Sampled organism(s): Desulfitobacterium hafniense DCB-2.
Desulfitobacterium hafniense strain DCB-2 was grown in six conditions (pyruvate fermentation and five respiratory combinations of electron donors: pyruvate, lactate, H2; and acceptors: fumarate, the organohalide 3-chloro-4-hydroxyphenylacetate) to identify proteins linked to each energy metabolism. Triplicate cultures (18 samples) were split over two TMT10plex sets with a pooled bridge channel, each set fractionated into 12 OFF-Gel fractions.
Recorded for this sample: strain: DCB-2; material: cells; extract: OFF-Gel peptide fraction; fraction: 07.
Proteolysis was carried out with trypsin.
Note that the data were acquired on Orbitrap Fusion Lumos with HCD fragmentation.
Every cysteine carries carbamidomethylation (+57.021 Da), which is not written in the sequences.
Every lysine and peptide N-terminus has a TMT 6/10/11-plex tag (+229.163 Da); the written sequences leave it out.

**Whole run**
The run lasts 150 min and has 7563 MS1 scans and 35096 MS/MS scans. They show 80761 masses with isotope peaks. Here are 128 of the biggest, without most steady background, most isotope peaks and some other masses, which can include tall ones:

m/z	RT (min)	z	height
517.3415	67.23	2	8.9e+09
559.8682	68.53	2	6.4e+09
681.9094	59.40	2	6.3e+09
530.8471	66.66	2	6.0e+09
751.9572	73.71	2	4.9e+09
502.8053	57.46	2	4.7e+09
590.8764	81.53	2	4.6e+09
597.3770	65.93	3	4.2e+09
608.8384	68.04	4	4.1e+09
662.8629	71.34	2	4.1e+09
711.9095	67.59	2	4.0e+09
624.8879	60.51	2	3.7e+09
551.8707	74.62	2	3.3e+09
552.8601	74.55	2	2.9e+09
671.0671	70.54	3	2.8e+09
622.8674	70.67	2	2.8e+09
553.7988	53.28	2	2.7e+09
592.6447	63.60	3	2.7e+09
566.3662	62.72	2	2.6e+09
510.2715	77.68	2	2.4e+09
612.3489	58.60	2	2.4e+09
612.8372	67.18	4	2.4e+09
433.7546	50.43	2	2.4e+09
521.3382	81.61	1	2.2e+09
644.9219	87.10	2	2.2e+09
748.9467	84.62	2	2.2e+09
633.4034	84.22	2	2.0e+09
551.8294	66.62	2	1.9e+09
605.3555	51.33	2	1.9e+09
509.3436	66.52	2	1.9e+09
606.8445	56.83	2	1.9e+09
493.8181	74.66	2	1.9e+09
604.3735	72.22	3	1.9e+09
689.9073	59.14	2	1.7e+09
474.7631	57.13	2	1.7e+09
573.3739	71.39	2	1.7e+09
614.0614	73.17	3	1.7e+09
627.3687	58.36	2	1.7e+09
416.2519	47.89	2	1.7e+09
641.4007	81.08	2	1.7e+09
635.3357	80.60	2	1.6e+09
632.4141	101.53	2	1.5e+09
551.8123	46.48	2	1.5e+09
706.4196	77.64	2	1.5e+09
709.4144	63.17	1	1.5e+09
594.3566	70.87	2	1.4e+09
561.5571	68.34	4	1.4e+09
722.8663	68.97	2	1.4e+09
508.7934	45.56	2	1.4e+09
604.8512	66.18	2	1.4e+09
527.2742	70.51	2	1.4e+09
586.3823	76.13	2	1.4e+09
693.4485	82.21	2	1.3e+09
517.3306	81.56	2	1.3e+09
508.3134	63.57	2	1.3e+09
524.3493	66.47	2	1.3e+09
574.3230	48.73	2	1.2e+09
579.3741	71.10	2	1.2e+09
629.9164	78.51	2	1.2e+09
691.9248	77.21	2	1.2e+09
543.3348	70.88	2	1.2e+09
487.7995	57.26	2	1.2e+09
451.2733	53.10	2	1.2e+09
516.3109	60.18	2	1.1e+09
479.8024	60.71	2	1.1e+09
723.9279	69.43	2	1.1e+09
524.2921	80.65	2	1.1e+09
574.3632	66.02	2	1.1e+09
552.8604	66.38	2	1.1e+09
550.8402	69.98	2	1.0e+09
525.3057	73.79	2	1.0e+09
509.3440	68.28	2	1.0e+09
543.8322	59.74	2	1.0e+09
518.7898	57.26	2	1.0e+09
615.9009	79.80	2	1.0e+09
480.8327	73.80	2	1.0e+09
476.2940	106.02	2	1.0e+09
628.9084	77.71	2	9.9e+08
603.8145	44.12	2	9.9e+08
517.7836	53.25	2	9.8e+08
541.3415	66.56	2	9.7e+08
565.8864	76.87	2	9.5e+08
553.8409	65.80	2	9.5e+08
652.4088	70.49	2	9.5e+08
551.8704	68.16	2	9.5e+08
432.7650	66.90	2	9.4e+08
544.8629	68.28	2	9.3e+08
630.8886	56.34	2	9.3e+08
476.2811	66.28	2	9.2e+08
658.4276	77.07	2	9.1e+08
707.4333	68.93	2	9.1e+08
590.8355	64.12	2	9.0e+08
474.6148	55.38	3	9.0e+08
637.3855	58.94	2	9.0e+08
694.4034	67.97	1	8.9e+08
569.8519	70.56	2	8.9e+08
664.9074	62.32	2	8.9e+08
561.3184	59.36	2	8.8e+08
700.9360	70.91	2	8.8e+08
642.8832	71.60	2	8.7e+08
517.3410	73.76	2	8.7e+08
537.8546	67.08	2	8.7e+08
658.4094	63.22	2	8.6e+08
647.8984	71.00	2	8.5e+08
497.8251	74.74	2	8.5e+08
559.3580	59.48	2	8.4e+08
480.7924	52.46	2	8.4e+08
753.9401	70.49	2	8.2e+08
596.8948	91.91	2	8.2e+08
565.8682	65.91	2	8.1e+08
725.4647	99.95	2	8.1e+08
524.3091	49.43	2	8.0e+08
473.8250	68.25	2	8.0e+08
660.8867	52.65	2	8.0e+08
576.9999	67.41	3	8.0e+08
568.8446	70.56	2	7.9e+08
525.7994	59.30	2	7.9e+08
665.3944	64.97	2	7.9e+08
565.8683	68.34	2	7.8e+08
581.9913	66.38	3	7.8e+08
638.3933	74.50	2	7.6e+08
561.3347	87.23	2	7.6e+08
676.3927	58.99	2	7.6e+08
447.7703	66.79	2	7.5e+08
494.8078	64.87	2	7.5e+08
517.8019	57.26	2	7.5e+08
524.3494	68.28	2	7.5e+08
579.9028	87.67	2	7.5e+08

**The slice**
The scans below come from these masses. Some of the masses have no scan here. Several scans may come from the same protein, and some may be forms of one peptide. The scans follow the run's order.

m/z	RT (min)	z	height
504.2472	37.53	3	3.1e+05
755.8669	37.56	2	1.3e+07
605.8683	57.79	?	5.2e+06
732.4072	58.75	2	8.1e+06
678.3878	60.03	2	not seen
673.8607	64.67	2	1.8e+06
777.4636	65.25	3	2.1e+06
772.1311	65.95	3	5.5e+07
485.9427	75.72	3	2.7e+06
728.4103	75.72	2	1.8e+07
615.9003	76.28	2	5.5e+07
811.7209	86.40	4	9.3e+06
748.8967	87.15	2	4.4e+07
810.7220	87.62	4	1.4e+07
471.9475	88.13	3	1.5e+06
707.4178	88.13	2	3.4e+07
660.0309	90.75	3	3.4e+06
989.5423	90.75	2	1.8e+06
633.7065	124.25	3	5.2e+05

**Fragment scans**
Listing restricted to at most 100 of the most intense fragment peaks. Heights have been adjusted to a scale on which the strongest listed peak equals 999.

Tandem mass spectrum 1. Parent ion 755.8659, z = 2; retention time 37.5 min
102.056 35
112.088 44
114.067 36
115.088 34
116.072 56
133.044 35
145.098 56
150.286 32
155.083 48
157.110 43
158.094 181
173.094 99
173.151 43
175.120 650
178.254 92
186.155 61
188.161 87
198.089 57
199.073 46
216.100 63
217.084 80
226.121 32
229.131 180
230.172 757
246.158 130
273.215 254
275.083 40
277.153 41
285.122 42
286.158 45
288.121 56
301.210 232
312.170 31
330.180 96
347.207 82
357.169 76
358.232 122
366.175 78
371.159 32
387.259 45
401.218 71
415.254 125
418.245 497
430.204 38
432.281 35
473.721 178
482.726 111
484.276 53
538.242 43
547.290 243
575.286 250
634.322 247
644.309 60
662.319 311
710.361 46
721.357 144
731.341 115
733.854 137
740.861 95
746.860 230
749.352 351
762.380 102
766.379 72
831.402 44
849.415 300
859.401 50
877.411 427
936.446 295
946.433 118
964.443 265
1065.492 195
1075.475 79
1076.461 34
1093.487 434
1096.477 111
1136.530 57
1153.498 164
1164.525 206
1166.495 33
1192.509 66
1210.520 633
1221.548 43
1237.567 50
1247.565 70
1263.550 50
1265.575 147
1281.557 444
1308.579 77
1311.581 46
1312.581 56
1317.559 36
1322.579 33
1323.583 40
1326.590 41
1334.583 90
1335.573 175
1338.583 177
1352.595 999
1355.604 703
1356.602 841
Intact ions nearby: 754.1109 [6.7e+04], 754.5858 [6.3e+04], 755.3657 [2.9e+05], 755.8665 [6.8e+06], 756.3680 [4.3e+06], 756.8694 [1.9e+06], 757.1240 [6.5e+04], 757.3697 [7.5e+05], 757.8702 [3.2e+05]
Hits:
#1 AGGCSSQSEATAR | almost certain, 99%
Source protein: Ribonucleoside-diphosphate reductase (Dhaf_0267, B8G0R6)
Ions assigned:
230.172	tag ion
175.120	y1
1210.520	y12
418.245	y4
1093.487	b9
877.411	b7
749.352	b6
662.319	b5
849.415	y8
936.446	y9
964.443	b8
273.215	a1
575.286	b4
634.322	y6
547.290	y5
301.210	b1
746.860	p-18(2+)
1164.525	b10
1065.492	a9
158.094	y1-17
229.131	y2-17
1153.498	y11
1265.575	b11
721.357	a6
246.158	y2
415.254	b3
358.232	b2
946.433	b8-18
731.341	b6-18
1096.477	y10
762.380	y7
173.094	internal AT
330.180	y3-17
347.207	y3
217.084	internal SE
1075.475	b9-18
401.218	y4-17
1247.565	b11-18
1192.509	y12-18
216.100	internal SQ
644.309	b5-18
198.089	internal SQ-18
1136.530	a10
145.098	internal AT-28
288.121	internal SEA
859.401	b7-18
155.083	internal AT-18
199.073	internal SE-18
387.259	a3
112.088	Imm-R-17
831.402	y8-18
157.110	y1-18
275.083	internal GGC
102.056	Imm-E
133.044	Imm-C(cam)
1076.461	b9-17

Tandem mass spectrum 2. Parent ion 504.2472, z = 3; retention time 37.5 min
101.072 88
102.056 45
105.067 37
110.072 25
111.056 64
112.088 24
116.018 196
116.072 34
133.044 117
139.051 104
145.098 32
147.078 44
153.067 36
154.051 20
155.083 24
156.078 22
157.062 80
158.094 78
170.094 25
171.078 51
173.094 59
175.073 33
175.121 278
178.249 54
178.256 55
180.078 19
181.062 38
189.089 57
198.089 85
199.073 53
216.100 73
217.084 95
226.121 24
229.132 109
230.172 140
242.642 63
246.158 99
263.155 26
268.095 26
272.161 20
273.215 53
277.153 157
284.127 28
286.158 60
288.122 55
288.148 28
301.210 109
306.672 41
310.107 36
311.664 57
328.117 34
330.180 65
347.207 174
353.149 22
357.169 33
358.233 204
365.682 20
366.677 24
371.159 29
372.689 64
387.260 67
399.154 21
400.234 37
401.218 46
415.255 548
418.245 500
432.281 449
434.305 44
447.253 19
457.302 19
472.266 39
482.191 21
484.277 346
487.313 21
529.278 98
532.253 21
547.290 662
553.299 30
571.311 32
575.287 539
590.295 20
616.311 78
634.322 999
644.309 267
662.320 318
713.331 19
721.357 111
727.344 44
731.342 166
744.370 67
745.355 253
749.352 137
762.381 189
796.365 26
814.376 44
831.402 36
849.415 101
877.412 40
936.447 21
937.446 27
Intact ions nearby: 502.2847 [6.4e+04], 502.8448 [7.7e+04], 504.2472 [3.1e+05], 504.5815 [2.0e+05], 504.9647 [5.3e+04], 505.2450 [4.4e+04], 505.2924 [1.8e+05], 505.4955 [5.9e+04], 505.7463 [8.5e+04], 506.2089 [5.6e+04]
The same neutral mass as scan 1, at another charge and at about the same time. Shared peaks include that scan's y2, y3, y4, y5, y6, y7, y8 and y9.
Hits:
#1 AGGCSSQSEATAR | almost certain, 99%
Source protein: Ribonucleoside-diphosphate reductase (Dhaf_0267, B8G0R6)
Ions assigned:
634.322	y6
547.290	y5
415.255	b3
575.287	b4
418.245	y4
662.320	b5
175.121	y1
644.309	b5-18
745.355	y7-17
358.233	b2
762.381	y7
347.207	y3
731.342	b6-18
230.172	tag ion
749.352	b6
133.044	Imm-C(cam)
721.357	a6
301.210	b1
229.132	y2-17
849.415	y8
246.158	y2
529.278	y5-18
217.084	internal SE
101.072	Imm-Q
198.089	internal SQ-18
157.062	internal SS-18
158.094	y1-17
616.311	y6-18
216.100	internal SQ
387.260	a3
744.370	y7-18
330.180	y3-17
372.689	y7-18(2+)
173.094	internal AT
189.089	internal SE-28
288.122	internal SEA
273.215	a1
199.073	internal SE-18
401.218	y4-17
102.056	Imm-E
147.078	internal SS-28
877.412	b7
400.234	y4-18
831.402	y8-18
175.073	internal SS
145.098	internal AT-28
112.088	Imm-R-17
155.083	internal AT-18
936.447	y9

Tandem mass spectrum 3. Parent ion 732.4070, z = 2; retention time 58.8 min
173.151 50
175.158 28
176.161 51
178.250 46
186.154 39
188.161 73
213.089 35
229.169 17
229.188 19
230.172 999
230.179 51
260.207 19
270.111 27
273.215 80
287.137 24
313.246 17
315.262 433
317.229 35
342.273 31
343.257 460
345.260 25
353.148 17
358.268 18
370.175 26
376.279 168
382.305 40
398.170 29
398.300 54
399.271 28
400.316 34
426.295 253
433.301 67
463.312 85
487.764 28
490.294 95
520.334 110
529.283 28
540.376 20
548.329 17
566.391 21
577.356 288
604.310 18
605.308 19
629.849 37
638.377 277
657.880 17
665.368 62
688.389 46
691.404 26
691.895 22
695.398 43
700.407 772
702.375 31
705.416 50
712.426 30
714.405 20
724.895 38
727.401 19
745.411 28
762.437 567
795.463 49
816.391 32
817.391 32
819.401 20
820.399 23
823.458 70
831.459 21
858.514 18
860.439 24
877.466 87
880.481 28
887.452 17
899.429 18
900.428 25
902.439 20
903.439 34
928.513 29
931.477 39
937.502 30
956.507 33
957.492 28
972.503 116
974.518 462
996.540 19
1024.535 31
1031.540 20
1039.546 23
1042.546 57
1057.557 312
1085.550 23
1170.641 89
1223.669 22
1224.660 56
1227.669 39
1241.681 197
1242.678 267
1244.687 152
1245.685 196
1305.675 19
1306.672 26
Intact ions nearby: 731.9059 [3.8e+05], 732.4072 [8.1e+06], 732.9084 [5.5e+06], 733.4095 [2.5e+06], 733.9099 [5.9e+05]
Hits:
#1 LM(ox)PDGQGGSK | almost certain, 99%
Source protein: Ribonucleoside-diphosphate reductase (Dhaf_0267, B8G0R6)
Ions assigned:
230.172	tag ion
700.407	p-64(2+)
762.437	y6
974.518	y8
343.257	b1
315.262	a1
1057.557	y9-64
577.356	y4
638.377	b4-64
426.295	b2-64
376.279	y1
520.334	y3
490.294	b2
877.466	y7
463.312	y2
823.458	b6-64
705.416	y5
688.389	y5-17
695.398	b5-64
956.507	y8-18
1024.535	b9-64
702.375	b4
937.502	b8-64
398.170	internal PDGQ
957.492	y8-17
487.764	y8(2+)
880.481	b7-64
745.411	y6-17
270.111	internal PDG
860.439	y7-17
358.268	y1-18
887.452	b6

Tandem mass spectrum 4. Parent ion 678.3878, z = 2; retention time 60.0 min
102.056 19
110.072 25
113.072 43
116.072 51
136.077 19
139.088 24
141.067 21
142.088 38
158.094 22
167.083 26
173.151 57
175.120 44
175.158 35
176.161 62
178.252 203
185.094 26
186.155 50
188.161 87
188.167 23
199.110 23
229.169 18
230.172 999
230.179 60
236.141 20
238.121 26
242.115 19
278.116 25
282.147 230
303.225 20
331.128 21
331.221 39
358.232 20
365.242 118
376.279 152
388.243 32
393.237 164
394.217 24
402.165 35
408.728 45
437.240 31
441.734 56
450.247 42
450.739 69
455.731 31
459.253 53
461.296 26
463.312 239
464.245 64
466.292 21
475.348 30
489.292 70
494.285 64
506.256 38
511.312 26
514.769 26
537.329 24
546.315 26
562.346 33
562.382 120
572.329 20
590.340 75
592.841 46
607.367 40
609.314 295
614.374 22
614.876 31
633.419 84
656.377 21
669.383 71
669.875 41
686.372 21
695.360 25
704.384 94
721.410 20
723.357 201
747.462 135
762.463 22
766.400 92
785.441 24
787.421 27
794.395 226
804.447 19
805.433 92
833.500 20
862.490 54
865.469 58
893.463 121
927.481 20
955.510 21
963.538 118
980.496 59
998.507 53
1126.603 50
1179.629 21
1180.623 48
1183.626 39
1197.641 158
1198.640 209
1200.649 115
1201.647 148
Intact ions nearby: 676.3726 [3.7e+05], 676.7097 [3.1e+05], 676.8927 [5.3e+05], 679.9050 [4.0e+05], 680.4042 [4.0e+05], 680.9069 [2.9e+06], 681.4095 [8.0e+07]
Hits:
#1 YTDNAVSK | almost certain, 99%
Source protein: Ribonucleoside-diphosphate reductase (Dhaf_0267, B8G0R6)
Ions assigned:
230.172	tag ion
609.314	b3
463.312	y2
794.395	b5
723.357	b4
393.237	b1
376.279	y1
747.462	y5
893.463	b6
562.382	y3
963.538	y7
365.242	a1
766.400	a5
633.419	y4
669.383	p-18(2+)
494.285	b2
980.496	b7
865.469	a6
862.490	y6
669.875	p-17(2+)
402.165	internal TDNA
695.360	a4
331.128	internal TDN
466.292	a2
136.077	Imm-Y

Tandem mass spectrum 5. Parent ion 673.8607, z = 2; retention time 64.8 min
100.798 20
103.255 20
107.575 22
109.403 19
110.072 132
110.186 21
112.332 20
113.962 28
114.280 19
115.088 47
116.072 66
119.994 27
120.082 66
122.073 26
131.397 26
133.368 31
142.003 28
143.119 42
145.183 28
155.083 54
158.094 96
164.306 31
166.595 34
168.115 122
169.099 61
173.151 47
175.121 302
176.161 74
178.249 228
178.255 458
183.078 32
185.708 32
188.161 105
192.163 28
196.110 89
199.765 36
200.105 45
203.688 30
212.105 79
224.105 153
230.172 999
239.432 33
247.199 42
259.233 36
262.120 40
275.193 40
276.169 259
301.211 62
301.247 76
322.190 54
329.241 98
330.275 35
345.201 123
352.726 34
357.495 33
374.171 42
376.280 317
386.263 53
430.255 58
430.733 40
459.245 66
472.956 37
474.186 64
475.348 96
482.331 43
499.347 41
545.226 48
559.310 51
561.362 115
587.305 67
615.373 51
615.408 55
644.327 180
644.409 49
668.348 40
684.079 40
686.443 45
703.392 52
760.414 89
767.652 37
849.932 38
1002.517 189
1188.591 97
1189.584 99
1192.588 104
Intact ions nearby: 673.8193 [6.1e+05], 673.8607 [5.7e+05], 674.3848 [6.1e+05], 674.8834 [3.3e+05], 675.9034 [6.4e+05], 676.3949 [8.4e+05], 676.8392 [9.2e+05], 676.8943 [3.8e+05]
Hits:
#1 DNQGPFGGAVR | highly likely, 95%
Source protein: Nitroreductase (Dhaf_2590, B8FVA8)
Ions assigned:
230.172	tag ion
175.121	y1
1002.517	y10
644.327	b4
345.201	b1
158.094	y1-17
760.414	y8
587.305	b3
459.245	b2
120.082	Imm-F
703.392	y7
559.310	a3

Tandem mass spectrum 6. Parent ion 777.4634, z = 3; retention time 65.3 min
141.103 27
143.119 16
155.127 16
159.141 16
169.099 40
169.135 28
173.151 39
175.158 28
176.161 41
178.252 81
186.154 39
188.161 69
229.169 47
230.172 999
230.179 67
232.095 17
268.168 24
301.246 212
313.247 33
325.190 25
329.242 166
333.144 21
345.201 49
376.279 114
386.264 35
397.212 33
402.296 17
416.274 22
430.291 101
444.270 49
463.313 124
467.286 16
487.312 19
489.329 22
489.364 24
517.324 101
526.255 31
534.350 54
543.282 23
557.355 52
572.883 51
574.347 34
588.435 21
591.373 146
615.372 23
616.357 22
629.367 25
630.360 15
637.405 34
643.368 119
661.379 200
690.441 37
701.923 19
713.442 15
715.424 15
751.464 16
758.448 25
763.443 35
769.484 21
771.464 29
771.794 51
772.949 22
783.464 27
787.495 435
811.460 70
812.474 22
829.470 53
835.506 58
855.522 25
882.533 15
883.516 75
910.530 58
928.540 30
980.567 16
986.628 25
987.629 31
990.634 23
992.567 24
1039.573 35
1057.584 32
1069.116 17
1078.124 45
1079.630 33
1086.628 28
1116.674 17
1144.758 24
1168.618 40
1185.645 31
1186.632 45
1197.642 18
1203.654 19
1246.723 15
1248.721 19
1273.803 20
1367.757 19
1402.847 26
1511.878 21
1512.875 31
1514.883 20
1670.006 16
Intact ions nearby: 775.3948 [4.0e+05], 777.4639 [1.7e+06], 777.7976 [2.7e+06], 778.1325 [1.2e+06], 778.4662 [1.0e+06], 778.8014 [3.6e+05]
Hits: no confident match

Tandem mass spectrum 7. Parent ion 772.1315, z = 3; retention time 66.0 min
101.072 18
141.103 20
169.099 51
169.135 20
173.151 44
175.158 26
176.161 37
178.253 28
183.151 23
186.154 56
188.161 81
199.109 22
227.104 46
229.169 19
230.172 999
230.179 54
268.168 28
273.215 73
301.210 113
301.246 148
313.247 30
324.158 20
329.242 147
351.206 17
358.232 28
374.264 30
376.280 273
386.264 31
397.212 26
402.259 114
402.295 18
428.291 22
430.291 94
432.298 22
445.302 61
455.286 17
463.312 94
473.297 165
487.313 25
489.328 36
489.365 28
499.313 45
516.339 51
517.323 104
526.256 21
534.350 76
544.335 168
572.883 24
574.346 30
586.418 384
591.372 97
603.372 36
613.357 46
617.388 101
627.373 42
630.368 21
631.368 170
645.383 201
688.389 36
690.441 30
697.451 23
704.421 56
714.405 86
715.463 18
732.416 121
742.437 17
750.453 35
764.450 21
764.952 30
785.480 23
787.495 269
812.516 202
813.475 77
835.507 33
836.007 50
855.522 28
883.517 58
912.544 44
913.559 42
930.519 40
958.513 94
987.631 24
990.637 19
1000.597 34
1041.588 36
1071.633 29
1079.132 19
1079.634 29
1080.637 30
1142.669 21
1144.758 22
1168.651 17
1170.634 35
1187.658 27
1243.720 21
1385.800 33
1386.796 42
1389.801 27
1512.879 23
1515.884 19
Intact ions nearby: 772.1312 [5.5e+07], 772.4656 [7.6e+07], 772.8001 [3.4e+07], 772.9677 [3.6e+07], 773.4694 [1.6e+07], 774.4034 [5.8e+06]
Hits:
#1 VTSQPAVEEKPVQSK | almost certain, 99%
Source protein: Ribonucleoside-diphosphate reductase (Dhaf_0267, B8G0R6)
Ions assigned:
230.172	tag ion
376.280	y1
787.495	y5
645.383	b4
301.246	a1
329.242	b1
517.323	b3
617.388	a4
591.372	y3
430.291	b2
463.312	y2
813.475	b6
445.302	y2-18
883.517	internal PAVEEK
836.007	y11(2+) M+1
499.313	b3-18
912.544	b7
627.373	b4-18
489.328	a3
1041.588	b8
1170.634	b9
835.507	y11(2+)
690.441	y4
764.952	b10(2+) M+1
574.346	y3-17
268.168	internal PAV
397.212	internal PAVE
572.883	y6(2+)
785.480	a6
1144.758	y6
526.256	internal PAVEE
764.450	b10(2+)
402.295	a2
101.072	Imm-Q
742.437	b5

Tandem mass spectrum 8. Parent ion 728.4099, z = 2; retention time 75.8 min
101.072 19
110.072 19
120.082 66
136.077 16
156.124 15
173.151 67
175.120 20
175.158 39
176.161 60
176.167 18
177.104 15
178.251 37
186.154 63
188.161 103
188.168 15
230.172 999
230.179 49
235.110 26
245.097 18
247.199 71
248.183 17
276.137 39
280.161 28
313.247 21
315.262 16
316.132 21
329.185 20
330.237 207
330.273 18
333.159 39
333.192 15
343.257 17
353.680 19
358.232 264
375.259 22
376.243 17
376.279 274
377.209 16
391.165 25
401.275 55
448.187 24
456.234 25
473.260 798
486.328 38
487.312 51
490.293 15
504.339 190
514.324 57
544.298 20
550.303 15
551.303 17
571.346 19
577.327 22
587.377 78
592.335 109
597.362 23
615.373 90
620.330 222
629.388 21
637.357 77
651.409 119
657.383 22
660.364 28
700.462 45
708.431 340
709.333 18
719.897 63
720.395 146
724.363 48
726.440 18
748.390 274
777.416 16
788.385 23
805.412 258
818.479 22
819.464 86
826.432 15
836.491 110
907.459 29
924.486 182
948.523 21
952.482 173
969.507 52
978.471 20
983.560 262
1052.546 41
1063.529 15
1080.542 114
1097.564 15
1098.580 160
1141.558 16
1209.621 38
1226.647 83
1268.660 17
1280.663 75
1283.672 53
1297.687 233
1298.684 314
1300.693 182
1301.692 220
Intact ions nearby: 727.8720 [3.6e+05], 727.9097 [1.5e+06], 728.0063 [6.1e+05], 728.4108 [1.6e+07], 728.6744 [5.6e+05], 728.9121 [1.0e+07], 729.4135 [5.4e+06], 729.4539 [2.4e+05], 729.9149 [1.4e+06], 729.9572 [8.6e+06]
Hits:
#1 QDFQGFQK | almost certain, 99%
Source protein: Ribonucleoside-diphosphate reductase (Dhaf_0267, B8G0R6)
Ions assigned:
230.172	tag ion
473.260	b2
708.431	y4
376.279	y1
748.390	b4
358.232	b1
983.560	y6
805.412	b5
620.330	b3
330.237	a1
504.339	y2
924.486	a6
952.482	b6
1098.580	y7
720.395	a4
651.409	y3
1080.542	b7
836.491	y5
592.335	a3
819.464	y5-17
120.082	Imm-F
719.897	p-17(2+)
487.312	y2-17
1052.546	a7
276.137	internal FQ
333.159	internal FQG
486.328	y2-18
391.165	internal DFQ
456.234	b2-17
448.187	internal DFQG
788.385	b5-17
101.072	Imm-Q
777.416	a5

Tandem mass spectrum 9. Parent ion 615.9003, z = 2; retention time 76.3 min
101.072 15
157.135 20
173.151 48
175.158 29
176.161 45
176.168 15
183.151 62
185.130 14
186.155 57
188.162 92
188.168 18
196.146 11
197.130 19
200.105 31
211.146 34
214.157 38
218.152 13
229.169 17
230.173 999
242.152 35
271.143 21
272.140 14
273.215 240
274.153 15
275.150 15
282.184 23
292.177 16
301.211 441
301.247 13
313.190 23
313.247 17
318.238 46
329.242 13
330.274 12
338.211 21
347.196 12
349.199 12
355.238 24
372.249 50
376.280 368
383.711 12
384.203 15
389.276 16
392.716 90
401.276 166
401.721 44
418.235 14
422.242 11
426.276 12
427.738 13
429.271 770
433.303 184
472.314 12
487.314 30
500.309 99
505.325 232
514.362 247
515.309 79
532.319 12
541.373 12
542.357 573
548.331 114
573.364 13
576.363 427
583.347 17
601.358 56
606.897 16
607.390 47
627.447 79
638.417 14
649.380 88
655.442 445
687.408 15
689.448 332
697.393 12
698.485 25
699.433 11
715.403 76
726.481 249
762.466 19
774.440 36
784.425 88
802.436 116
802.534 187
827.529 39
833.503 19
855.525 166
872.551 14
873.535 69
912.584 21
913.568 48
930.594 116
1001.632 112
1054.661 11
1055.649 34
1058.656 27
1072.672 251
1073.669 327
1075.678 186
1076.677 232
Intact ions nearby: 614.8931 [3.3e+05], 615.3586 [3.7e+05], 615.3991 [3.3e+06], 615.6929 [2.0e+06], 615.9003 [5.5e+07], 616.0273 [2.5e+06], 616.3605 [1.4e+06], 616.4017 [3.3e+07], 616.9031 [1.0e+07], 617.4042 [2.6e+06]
Hits:
#1 AQLLAEK | almost certain, 99%
Source protein: Ribonucleoside-diphosphate reductase (Dhaf_0267, B8G0R6)
Ions assigned:
230.173	tag ion
429.271	b2
542.357	b3
655.442	b4
301.211	b1
576.363	y3
376.280	y1
689.448	y4
726.481	b5
514.362	a3
273.215	a1
505.325	y2
802.534	y5
855.525	b6
401.276	a2
930.594	y6
627.447	a4
913.568	y6-17
607.390	p-17(2+)
827.529	a6
214.157	internal QL-28
242.152	internal QL
487.314	y2-18
698.485	a5
355.238	internal QLL
912.584	y6-18
157.135	internal LA-28
606.897	p-18(2+)
101.072	Imm-Q
638.417	b4-17
185.130	internal LA
426.276	internal QLLA

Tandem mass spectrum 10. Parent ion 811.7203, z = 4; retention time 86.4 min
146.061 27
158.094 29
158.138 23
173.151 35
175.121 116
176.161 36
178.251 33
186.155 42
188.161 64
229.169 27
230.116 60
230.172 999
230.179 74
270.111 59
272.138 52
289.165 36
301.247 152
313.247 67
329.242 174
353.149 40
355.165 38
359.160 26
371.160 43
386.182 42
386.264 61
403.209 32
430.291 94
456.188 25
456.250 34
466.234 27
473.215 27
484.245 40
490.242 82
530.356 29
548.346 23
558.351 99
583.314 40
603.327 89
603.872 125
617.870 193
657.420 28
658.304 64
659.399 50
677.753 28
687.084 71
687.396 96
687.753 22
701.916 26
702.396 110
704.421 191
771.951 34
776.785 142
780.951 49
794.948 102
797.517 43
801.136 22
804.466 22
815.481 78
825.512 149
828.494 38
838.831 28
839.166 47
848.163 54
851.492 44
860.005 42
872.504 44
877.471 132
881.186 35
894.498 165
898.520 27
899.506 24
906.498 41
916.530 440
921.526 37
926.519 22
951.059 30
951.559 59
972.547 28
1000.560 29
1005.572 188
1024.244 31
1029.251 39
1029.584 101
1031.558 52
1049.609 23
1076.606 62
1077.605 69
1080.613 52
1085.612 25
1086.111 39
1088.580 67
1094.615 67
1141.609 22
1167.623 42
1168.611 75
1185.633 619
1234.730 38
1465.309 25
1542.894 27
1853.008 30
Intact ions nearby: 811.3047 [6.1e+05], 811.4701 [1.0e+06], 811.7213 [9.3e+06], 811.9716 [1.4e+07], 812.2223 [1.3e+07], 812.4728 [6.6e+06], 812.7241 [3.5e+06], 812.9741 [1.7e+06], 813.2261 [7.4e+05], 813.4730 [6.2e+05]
Hits:
#1 VTQEW(kyn)KPAGELKPGDTIVLSNNR | highly likely, 90%
Source protein: Ribonucleoside-diphosphate reductase (Dhaf_0267, B8G0R6)
Ions assigned:
230.172	tag ion
1185.633	y11
916.530	y8
617.870	b6(2+)
1005.572	y17(2+)
329.242	b1
301.247	a1
825.512	internal PAGELK
776.785	b15(3+)
877.471	b5
175.121	y1
702.396	y6
794.948	b10(2+)
558.351	b3
687.396	b4
430.291	b2
603.327	y5
490.242	y4
815.481	y7
1168.611	y11-17
687.084	b12(3+)
1088.580	y10
230.116	internal TQ
270.111	internal PGD
848.163	b17(3+)
1031.558	y9
272.138	y2-17
659.399	a4
851.492	b11(2+)
371.160	internal PGDT
1167.623	y11-18
386.182	y3-17
484.245	internal PGDTI
583.314	internal PGDTIV
828.494	y13(2+)
355.165	internal PAGE
1234.730	b6
921.526	y15(2+)
289.165	y2
881.186	b18(3+)
771.951	y12(2+)
403.209	y3
158.094	y1-17
530.356	a3
972.547	y22(3+)
657.420	internal GELK
473.215	y4-17
1542.894	y12
898.520	y8-18
359.160	internal TQE
701.916	b8(2+)
899.506	y8-17
548.346	internal W(kyn)K

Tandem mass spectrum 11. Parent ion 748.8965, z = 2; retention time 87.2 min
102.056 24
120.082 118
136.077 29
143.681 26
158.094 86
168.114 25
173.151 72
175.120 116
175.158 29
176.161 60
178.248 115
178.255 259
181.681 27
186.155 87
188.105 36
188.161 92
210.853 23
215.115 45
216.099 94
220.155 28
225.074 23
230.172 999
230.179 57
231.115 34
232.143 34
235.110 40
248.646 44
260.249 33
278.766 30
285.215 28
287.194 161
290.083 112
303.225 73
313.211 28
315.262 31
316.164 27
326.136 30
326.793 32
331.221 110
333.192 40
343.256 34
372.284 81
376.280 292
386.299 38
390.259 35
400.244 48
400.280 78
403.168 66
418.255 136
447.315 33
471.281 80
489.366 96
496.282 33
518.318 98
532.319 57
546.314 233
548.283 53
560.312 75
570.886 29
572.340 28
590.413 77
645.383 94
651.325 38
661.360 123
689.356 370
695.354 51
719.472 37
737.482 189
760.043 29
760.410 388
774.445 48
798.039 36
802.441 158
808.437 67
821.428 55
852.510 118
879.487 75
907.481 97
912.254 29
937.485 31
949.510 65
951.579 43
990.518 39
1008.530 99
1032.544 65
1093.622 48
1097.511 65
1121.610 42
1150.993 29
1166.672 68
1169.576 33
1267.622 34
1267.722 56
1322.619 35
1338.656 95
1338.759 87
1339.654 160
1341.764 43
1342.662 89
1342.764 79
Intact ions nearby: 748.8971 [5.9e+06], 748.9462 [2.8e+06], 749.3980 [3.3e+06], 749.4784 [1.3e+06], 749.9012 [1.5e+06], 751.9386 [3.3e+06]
Hits:
#1 GICEIFTNTGR | almost certain, 99%
Source protein: Ribonucleoside-diphosphate reductase (Dhaf_0267, B8G0R6)
Ions assigned:
230.172	tag ion
689.356	b4
287.194	b1
802.441	b5
661.360	a4
120.082	Imm-F
175.120	y1
158.094	y1-17
372.284	a2
400.280	b2
560.312	b3
808.437	y7
403.168	internal ICE
1032.544	b7-18
1097.511	y9
949.510	b6
532.319	a3
548.283	y5
695.354	y6
774.445	a5
215.115	y2-17
333.192	y3
232.143	y2
937.485	y8
316.164	y3-17
102.056	Imm-E

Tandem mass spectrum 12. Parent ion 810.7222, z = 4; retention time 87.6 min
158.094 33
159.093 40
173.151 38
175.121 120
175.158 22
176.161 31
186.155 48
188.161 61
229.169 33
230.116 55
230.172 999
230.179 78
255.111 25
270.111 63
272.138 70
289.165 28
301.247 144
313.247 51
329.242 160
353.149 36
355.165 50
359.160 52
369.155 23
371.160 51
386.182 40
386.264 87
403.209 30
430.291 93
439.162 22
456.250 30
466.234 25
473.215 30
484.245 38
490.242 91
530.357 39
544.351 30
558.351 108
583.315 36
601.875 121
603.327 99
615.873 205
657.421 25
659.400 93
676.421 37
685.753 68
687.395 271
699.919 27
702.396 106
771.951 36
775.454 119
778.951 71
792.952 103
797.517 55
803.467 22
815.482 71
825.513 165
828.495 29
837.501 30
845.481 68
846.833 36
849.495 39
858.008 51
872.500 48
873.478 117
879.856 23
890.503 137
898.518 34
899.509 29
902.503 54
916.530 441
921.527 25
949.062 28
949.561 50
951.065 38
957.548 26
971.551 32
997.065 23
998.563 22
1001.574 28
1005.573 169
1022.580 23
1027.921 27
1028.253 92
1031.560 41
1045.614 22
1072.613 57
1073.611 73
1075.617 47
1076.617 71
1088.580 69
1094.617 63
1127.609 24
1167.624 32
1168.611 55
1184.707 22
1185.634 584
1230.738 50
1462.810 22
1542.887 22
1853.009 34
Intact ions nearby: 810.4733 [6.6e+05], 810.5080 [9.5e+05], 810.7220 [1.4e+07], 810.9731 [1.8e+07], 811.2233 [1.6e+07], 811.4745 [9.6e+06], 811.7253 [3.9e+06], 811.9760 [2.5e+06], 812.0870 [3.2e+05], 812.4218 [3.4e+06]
Relative to scan 10, this peptide measures about 3.99 Da lighter. Recurring here: scan 10's y9, y10, y11, y12, y12(2+), y13(2+), y15(2+) and y17(2+). Moved by the same mass, divided by the ion's charge: scan 10's b5 to 873.478, b6 to 1230.738, b6(2+) to 615.873, b8(2+) to 699.919, b10(2+) to 792.952.
Hits:
#1 VTQEWKPAGELKPGDTIVLSNNR | almost certain, 99%
Source protein: Ribonucleoside-diphosphate reductase (Dhaf_0267, B8G0R6)
Ions assigned:
230.172	tag ion
1185.634	y11
916.530	y8
687.395	b4
615.873	b6(2+)
1005.573	y17(2+)
825.513	internal PAGELK
329.242	b1
301.247	a1
175.121	y1
775.454	b15(3+)
873.478	b5
558.351	b3
702.396	y6
792.952	b10(2+)
603.327	y5
430.291	b2
659.400	a4
490.242	y4
815.482	y7
272.138	y2-17
1088.580	y10
685.753	b12(3+)
845.481	a5
270.111	internal PGD
1168.611	y11-17
230.116	internal TQ
359.160	internal TQE
371.160	internal PGDT
1230.738	b6
355.165	internal PAGE
1031.560	y9
159.093	Imm-W
386.182	y3-17
849.495	b11(2+)
530.357	a3
484.245	internal PGDTI
846.833	b17(3+)
771.951	y12(2+)
583.315	internal PGDTIV
898.518	y8-18
158.094	y1-17
1167.624	y11-18
473.215	y4-17
403.209	y3
544.351	internal WK
899.509	y8-17
828.495	y13(2+)
289.165	y2
699.919	b8(2+)
657.421	internal GELK
921.527	y15(2+)
879.856	b18(3+)
997.065	y17-17(2+)
1542.887	y12

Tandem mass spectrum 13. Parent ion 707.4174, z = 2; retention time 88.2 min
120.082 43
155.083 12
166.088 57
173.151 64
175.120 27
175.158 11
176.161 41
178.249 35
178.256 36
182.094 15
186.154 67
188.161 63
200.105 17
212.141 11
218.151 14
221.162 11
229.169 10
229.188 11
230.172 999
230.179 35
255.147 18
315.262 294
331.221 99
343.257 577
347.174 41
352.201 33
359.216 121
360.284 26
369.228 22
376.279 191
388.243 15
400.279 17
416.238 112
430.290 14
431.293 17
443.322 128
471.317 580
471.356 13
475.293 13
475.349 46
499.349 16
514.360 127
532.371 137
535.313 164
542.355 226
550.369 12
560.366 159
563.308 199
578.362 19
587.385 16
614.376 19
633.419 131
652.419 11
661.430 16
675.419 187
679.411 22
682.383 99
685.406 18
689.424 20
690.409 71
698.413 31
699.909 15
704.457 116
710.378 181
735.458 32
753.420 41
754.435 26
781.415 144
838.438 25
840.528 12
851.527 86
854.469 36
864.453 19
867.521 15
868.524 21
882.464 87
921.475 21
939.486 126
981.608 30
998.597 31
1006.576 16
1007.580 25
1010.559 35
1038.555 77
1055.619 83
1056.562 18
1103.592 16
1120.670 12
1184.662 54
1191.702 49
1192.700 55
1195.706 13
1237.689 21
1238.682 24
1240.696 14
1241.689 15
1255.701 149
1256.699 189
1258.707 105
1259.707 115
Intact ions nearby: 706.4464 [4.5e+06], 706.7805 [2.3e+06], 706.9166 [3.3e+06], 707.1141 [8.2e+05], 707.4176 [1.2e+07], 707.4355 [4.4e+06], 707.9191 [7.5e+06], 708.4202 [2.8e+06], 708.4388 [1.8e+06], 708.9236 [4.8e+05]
Hits:
#1 EGFFATGVK | almost certain, 99%
Source protein: Ribonucleoside-diphosphate reductase (Dhaf_0267, B8G0R6)
Ions assigned:
230.172	tag ion
563.308	b3
376.279	y1
710.378	b4
535.313	a3
781.415	b5
532.371	y3
633.419	y4
514.360	y3-18
939.486	b7
359.216	b1
704.457	y5
416.238	b2
682.383	a4
331.221	a1
882.464	b6
851.527	y6
1055.619	y8
1038.555	b8
475.349	y2
120.082	Imm-F
753.420	a5
854.469	a6
1010.559	a8
698.413	p-18(2+)
998.597	y7
921.475	b7-18
864.453	b6-18
388.243	a2
Probably mixed in: LGVDM(ox)GILPPR [z=2] - y1 175.120, y3 369.228, b2 400.279, b3 499.349, b4 614.376, y6 652.419

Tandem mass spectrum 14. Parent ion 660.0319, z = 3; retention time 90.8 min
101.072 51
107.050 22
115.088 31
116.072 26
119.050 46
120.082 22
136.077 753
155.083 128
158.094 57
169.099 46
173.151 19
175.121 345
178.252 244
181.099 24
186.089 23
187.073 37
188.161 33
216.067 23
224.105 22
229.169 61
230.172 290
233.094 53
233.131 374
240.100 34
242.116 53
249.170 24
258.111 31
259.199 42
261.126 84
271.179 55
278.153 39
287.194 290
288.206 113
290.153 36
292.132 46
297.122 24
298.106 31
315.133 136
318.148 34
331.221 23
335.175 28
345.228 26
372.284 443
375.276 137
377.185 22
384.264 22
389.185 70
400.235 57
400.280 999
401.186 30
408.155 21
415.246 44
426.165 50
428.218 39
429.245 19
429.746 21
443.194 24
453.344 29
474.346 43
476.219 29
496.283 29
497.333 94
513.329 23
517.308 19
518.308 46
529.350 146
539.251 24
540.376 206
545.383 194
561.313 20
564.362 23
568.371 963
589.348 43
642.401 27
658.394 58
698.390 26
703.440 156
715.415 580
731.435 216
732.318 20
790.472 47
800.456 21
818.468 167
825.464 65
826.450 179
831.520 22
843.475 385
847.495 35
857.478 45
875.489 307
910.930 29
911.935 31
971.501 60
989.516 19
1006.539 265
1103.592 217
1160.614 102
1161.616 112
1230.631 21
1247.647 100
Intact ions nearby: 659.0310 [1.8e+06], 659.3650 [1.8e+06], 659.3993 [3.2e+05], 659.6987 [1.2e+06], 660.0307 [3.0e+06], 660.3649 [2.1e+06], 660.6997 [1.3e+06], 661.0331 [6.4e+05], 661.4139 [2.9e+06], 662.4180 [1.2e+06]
Hits:
#1 GIPAYSGPYQGEQLLR | almost certain, 99%
Source protein: DNA mismatch repair protein MutL (mutL, B8FWE6)
Ions assigned:
400.280	b2
568.371	b4
136.077	Imm-Y
715.415	y6
372.284	a2
843.475	y7
233.131	internal PY-28
175.121	y1
875.489	b7
230.172	tag ion
287.194	b1
1006.539	y8
1103.592	y9
731.435	b5
540.376	a4
826.450	y7-17
818.468	b6
703.440	a5
529.350	y4
315.133	internal QGE
155.083	internal GP
288.206	y2
1161.616	y10 M+1
1160.614	y10
1247.647	y11
497.333	b3
261.126	internal PY
389.185	internal PYQ
825.464	y7-18
658.394	y5
158.094	y1-17
271.179	y2-17
242.116	internal SGP
101.072	Imm-Q
790.472	a6
292.132	internal YQ
169.099	internal PA
857.478	b7-18
259.199	a1
428.218	internal GEQL
187.073	internal GE
847.495	a7
318.148	internal GPY
240.100	internal EQ-18
258.111	internal EQ
476.219	internal PAYSG
698.390	y6-17
297.122	internal QGE-18
443.194	internal QGEQ
186.089	internal QG
224.105	internal SGP-18
384.264	y3-17
800.456	b6-18
1230.631	y11-17
989.516	y8-17

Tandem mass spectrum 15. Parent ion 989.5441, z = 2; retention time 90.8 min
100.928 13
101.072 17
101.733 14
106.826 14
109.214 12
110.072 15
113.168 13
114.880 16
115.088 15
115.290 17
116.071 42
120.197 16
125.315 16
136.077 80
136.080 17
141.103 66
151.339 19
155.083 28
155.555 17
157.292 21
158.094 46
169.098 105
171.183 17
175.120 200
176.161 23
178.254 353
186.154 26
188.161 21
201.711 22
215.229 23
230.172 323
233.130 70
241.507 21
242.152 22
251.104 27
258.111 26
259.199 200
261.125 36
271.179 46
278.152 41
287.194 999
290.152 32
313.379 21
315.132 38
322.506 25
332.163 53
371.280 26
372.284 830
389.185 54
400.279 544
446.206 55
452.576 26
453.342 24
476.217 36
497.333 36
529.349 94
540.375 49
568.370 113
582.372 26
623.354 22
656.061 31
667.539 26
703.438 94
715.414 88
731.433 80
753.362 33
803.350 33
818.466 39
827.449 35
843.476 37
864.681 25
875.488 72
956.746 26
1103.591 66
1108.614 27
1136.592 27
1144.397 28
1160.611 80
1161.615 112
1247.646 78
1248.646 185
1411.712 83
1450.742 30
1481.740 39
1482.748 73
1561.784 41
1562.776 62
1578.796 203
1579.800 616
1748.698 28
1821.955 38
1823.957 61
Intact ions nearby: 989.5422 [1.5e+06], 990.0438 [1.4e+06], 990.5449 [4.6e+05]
Same neutral mass as scan 14, in a different charge state and at about the same time. Shared peaks include scan 14's b7, y1, y4, y6, y7, y9, y10 and y11.
Hits:
#1 GIPAYSGPYQGEQLLR | almost certain, 99%
Source protein: DNA mismatch repair protein MutL (mutL, B8FWE6)
Ions assigned:
287.194	b1
372.284	a2
400.279	b2
230.172	tag ion
1578.796	y14
259.199	a1
175.120	y1
568.370	b4
1161.615	y10 M+1
169.098	internal PA
703.438	a5
529.349	y4
715.414	y6
1160.611	y10
136.077	Imm-Y
731.433	b5
1247.646	y11
875.488	b7
233.130	internal PY-28
1103.591	y9
141.103	internal PA-28
1562.776	y14-17 M+1
446.206	internal GPYQ
389.185	internal PYQ
332.163	internal PAY
540.375	a4
158.094	y1-17
271.179	y2-17
1561.784	y14-17
1481.740	y13
818.466	b6
315.132	internal QGE
843.476	y7
476.217	internal PAYSG
497.333	b3
261.125	internal PY
155.083	internal GP
251.104	internal YS
258.111	internal EQ
242.152	internal QL
101.072	Imm-Q

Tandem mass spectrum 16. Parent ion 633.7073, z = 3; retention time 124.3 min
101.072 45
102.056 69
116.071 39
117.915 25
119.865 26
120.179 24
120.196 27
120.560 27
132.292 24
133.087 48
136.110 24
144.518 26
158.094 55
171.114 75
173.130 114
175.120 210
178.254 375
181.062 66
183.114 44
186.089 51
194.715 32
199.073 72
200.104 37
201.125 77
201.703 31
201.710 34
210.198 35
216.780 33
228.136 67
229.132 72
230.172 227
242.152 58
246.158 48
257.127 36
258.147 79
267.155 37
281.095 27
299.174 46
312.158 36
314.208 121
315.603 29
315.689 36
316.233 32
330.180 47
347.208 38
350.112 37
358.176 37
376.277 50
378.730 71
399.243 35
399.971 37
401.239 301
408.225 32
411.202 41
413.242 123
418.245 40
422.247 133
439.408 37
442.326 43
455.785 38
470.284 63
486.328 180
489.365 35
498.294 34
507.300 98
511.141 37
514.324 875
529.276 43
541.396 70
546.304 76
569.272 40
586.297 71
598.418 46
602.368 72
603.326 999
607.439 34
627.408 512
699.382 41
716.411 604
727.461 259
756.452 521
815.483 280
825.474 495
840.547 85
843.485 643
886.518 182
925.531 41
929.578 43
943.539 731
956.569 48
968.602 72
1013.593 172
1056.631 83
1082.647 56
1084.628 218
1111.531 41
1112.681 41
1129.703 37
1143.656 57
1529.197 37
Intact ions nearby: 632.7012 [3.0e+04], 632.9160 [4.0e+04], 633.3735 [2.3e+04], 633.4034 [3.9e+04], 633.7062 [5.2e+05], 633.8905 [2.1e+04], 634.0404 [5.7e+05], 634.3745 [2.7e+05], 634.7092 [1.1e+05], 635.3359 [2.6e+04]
Hits:
#1 GNLLESIGAVLGQATAR | almost certain, 99%
Source protein: DNA mismatch repair protein MutL (mutL, B8FWE6)
Ions assigned:
603.326	y6
514.324	b3
943.539	y10
843.485	b6
716.411	y7
756.452	b5
627.408	b4
825.474	b6-18
401.239	b2
815.483	y8
230.172	tag ion
1084.628	b9
175.120	y1
886.518	y9
486.328	a3
1013.593	b8
173.130	internal SI-28
1056.631	y11
258.147	internal SIG
201.125	internal SI
546.304	y5
171.114	internal IG
229.132	y2-17
586.297	y6-17
102.056	Imm-E
228.136	internal NL
242.152	internal IGA
1143.656	y12
158.094	y1-17
186.089	internal GQ
246.158	y2
956.569	b7
330.180	y3-17
299.174	internal LGQ
101.072	Imm-Q
183.114	internal SI-18
529.276	y5-17
699.382	y7-17
925.531	y10-18
418.245	y4
347.208	y3
358.176	internal GQAT
200.104	internal QA
257.127	internal GQA
399.243	y8-18(2+)

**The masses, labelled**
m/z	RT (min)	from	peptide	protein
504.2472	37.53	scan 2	AGGCSSQSEATAR	Ribonucleoside-diphosphate reductase (B8G0R6)
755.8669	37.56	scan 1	AGGCSSQSEATAR	Ribonucleoside-diphosphate reductase (B8G0R6)
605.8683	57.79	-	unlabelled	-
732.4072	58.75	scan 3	LM(ox)PDGQGGSK	Ribonucleoside-diphosphate reductase (B8G0R6)
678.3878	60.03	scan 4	YTDNAVSK	Ribonucleoside-diphosphate reductase (B8G0R6)
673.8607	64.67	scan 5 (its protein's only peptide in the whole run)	DNQGPFGGAVR	Nitroreductase (B8FVA8) (rests on one peptide)
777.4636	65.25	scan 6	unlabelled	-
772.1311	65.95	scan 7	VTSQPAVEEKPVQSK	Ribonucleoside-diphosphate reductase (B8G0R6)
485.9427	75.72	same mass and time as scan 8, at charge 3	QDFQGFQK	Ribonucleoside-diphosphate reductase (B8G0R6)
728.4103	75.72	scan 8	QDFQGFQK	Ribonucleoside-diphosphate reductase (B8G0R6)
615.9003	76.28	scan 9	AQLLAEK	Ribonucleoside-diphosphate reductase (B8G0R6)
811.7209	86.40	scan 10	VTQEW(kyn)KPAGELKPGDTIVLSNNR	Ribonucleoside-diphosphate reductase (B8G0R6)
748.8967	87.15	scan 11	GICEIFTNTGR	Ribonucleoside-diphosphate reductase (B8G0R6)
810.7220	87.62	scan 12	VTQEWKPAGELKPGDTIVLSNNR	Ribonucleoside-diphosphate reductase (B8G0R6)
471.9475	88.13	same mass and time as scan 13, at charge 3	EGFFATGVK	Ribonucleoside-diphosphate reductase (B8G0R6)
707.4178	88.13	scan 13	EGFFATGVK	Ribonucleoside-diphosphate reductase (B8G0R6)
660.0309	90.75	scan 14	GIPAYSGPYQGEQLLR	mutL
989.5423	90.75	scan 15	GIPAYSGPYQGEQLLR	mutL
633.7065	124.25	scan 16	GNLLESIGAVLGQATAR	mutL

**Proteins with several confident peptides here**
- Scans 1, 2, 3, 4, 7, 8, 9, 10, 11, 12 and 13: 9 peptides of Ribonucleoside-diphosphate reductase (Dhaf_0267, B8G0R6). These scans cover residues 322-330, 362-384, 443-450, 554-563, 595-601, 895-902, 1009-1032 and 1094-1108 of its 1153 residues.
- Scans 14, 15 and 16: 2 peptides of DNA mismatch repair protein MutL (mutL, B8FWE6). These scans cover residues 204-220 and 634-649 of its 730 residues.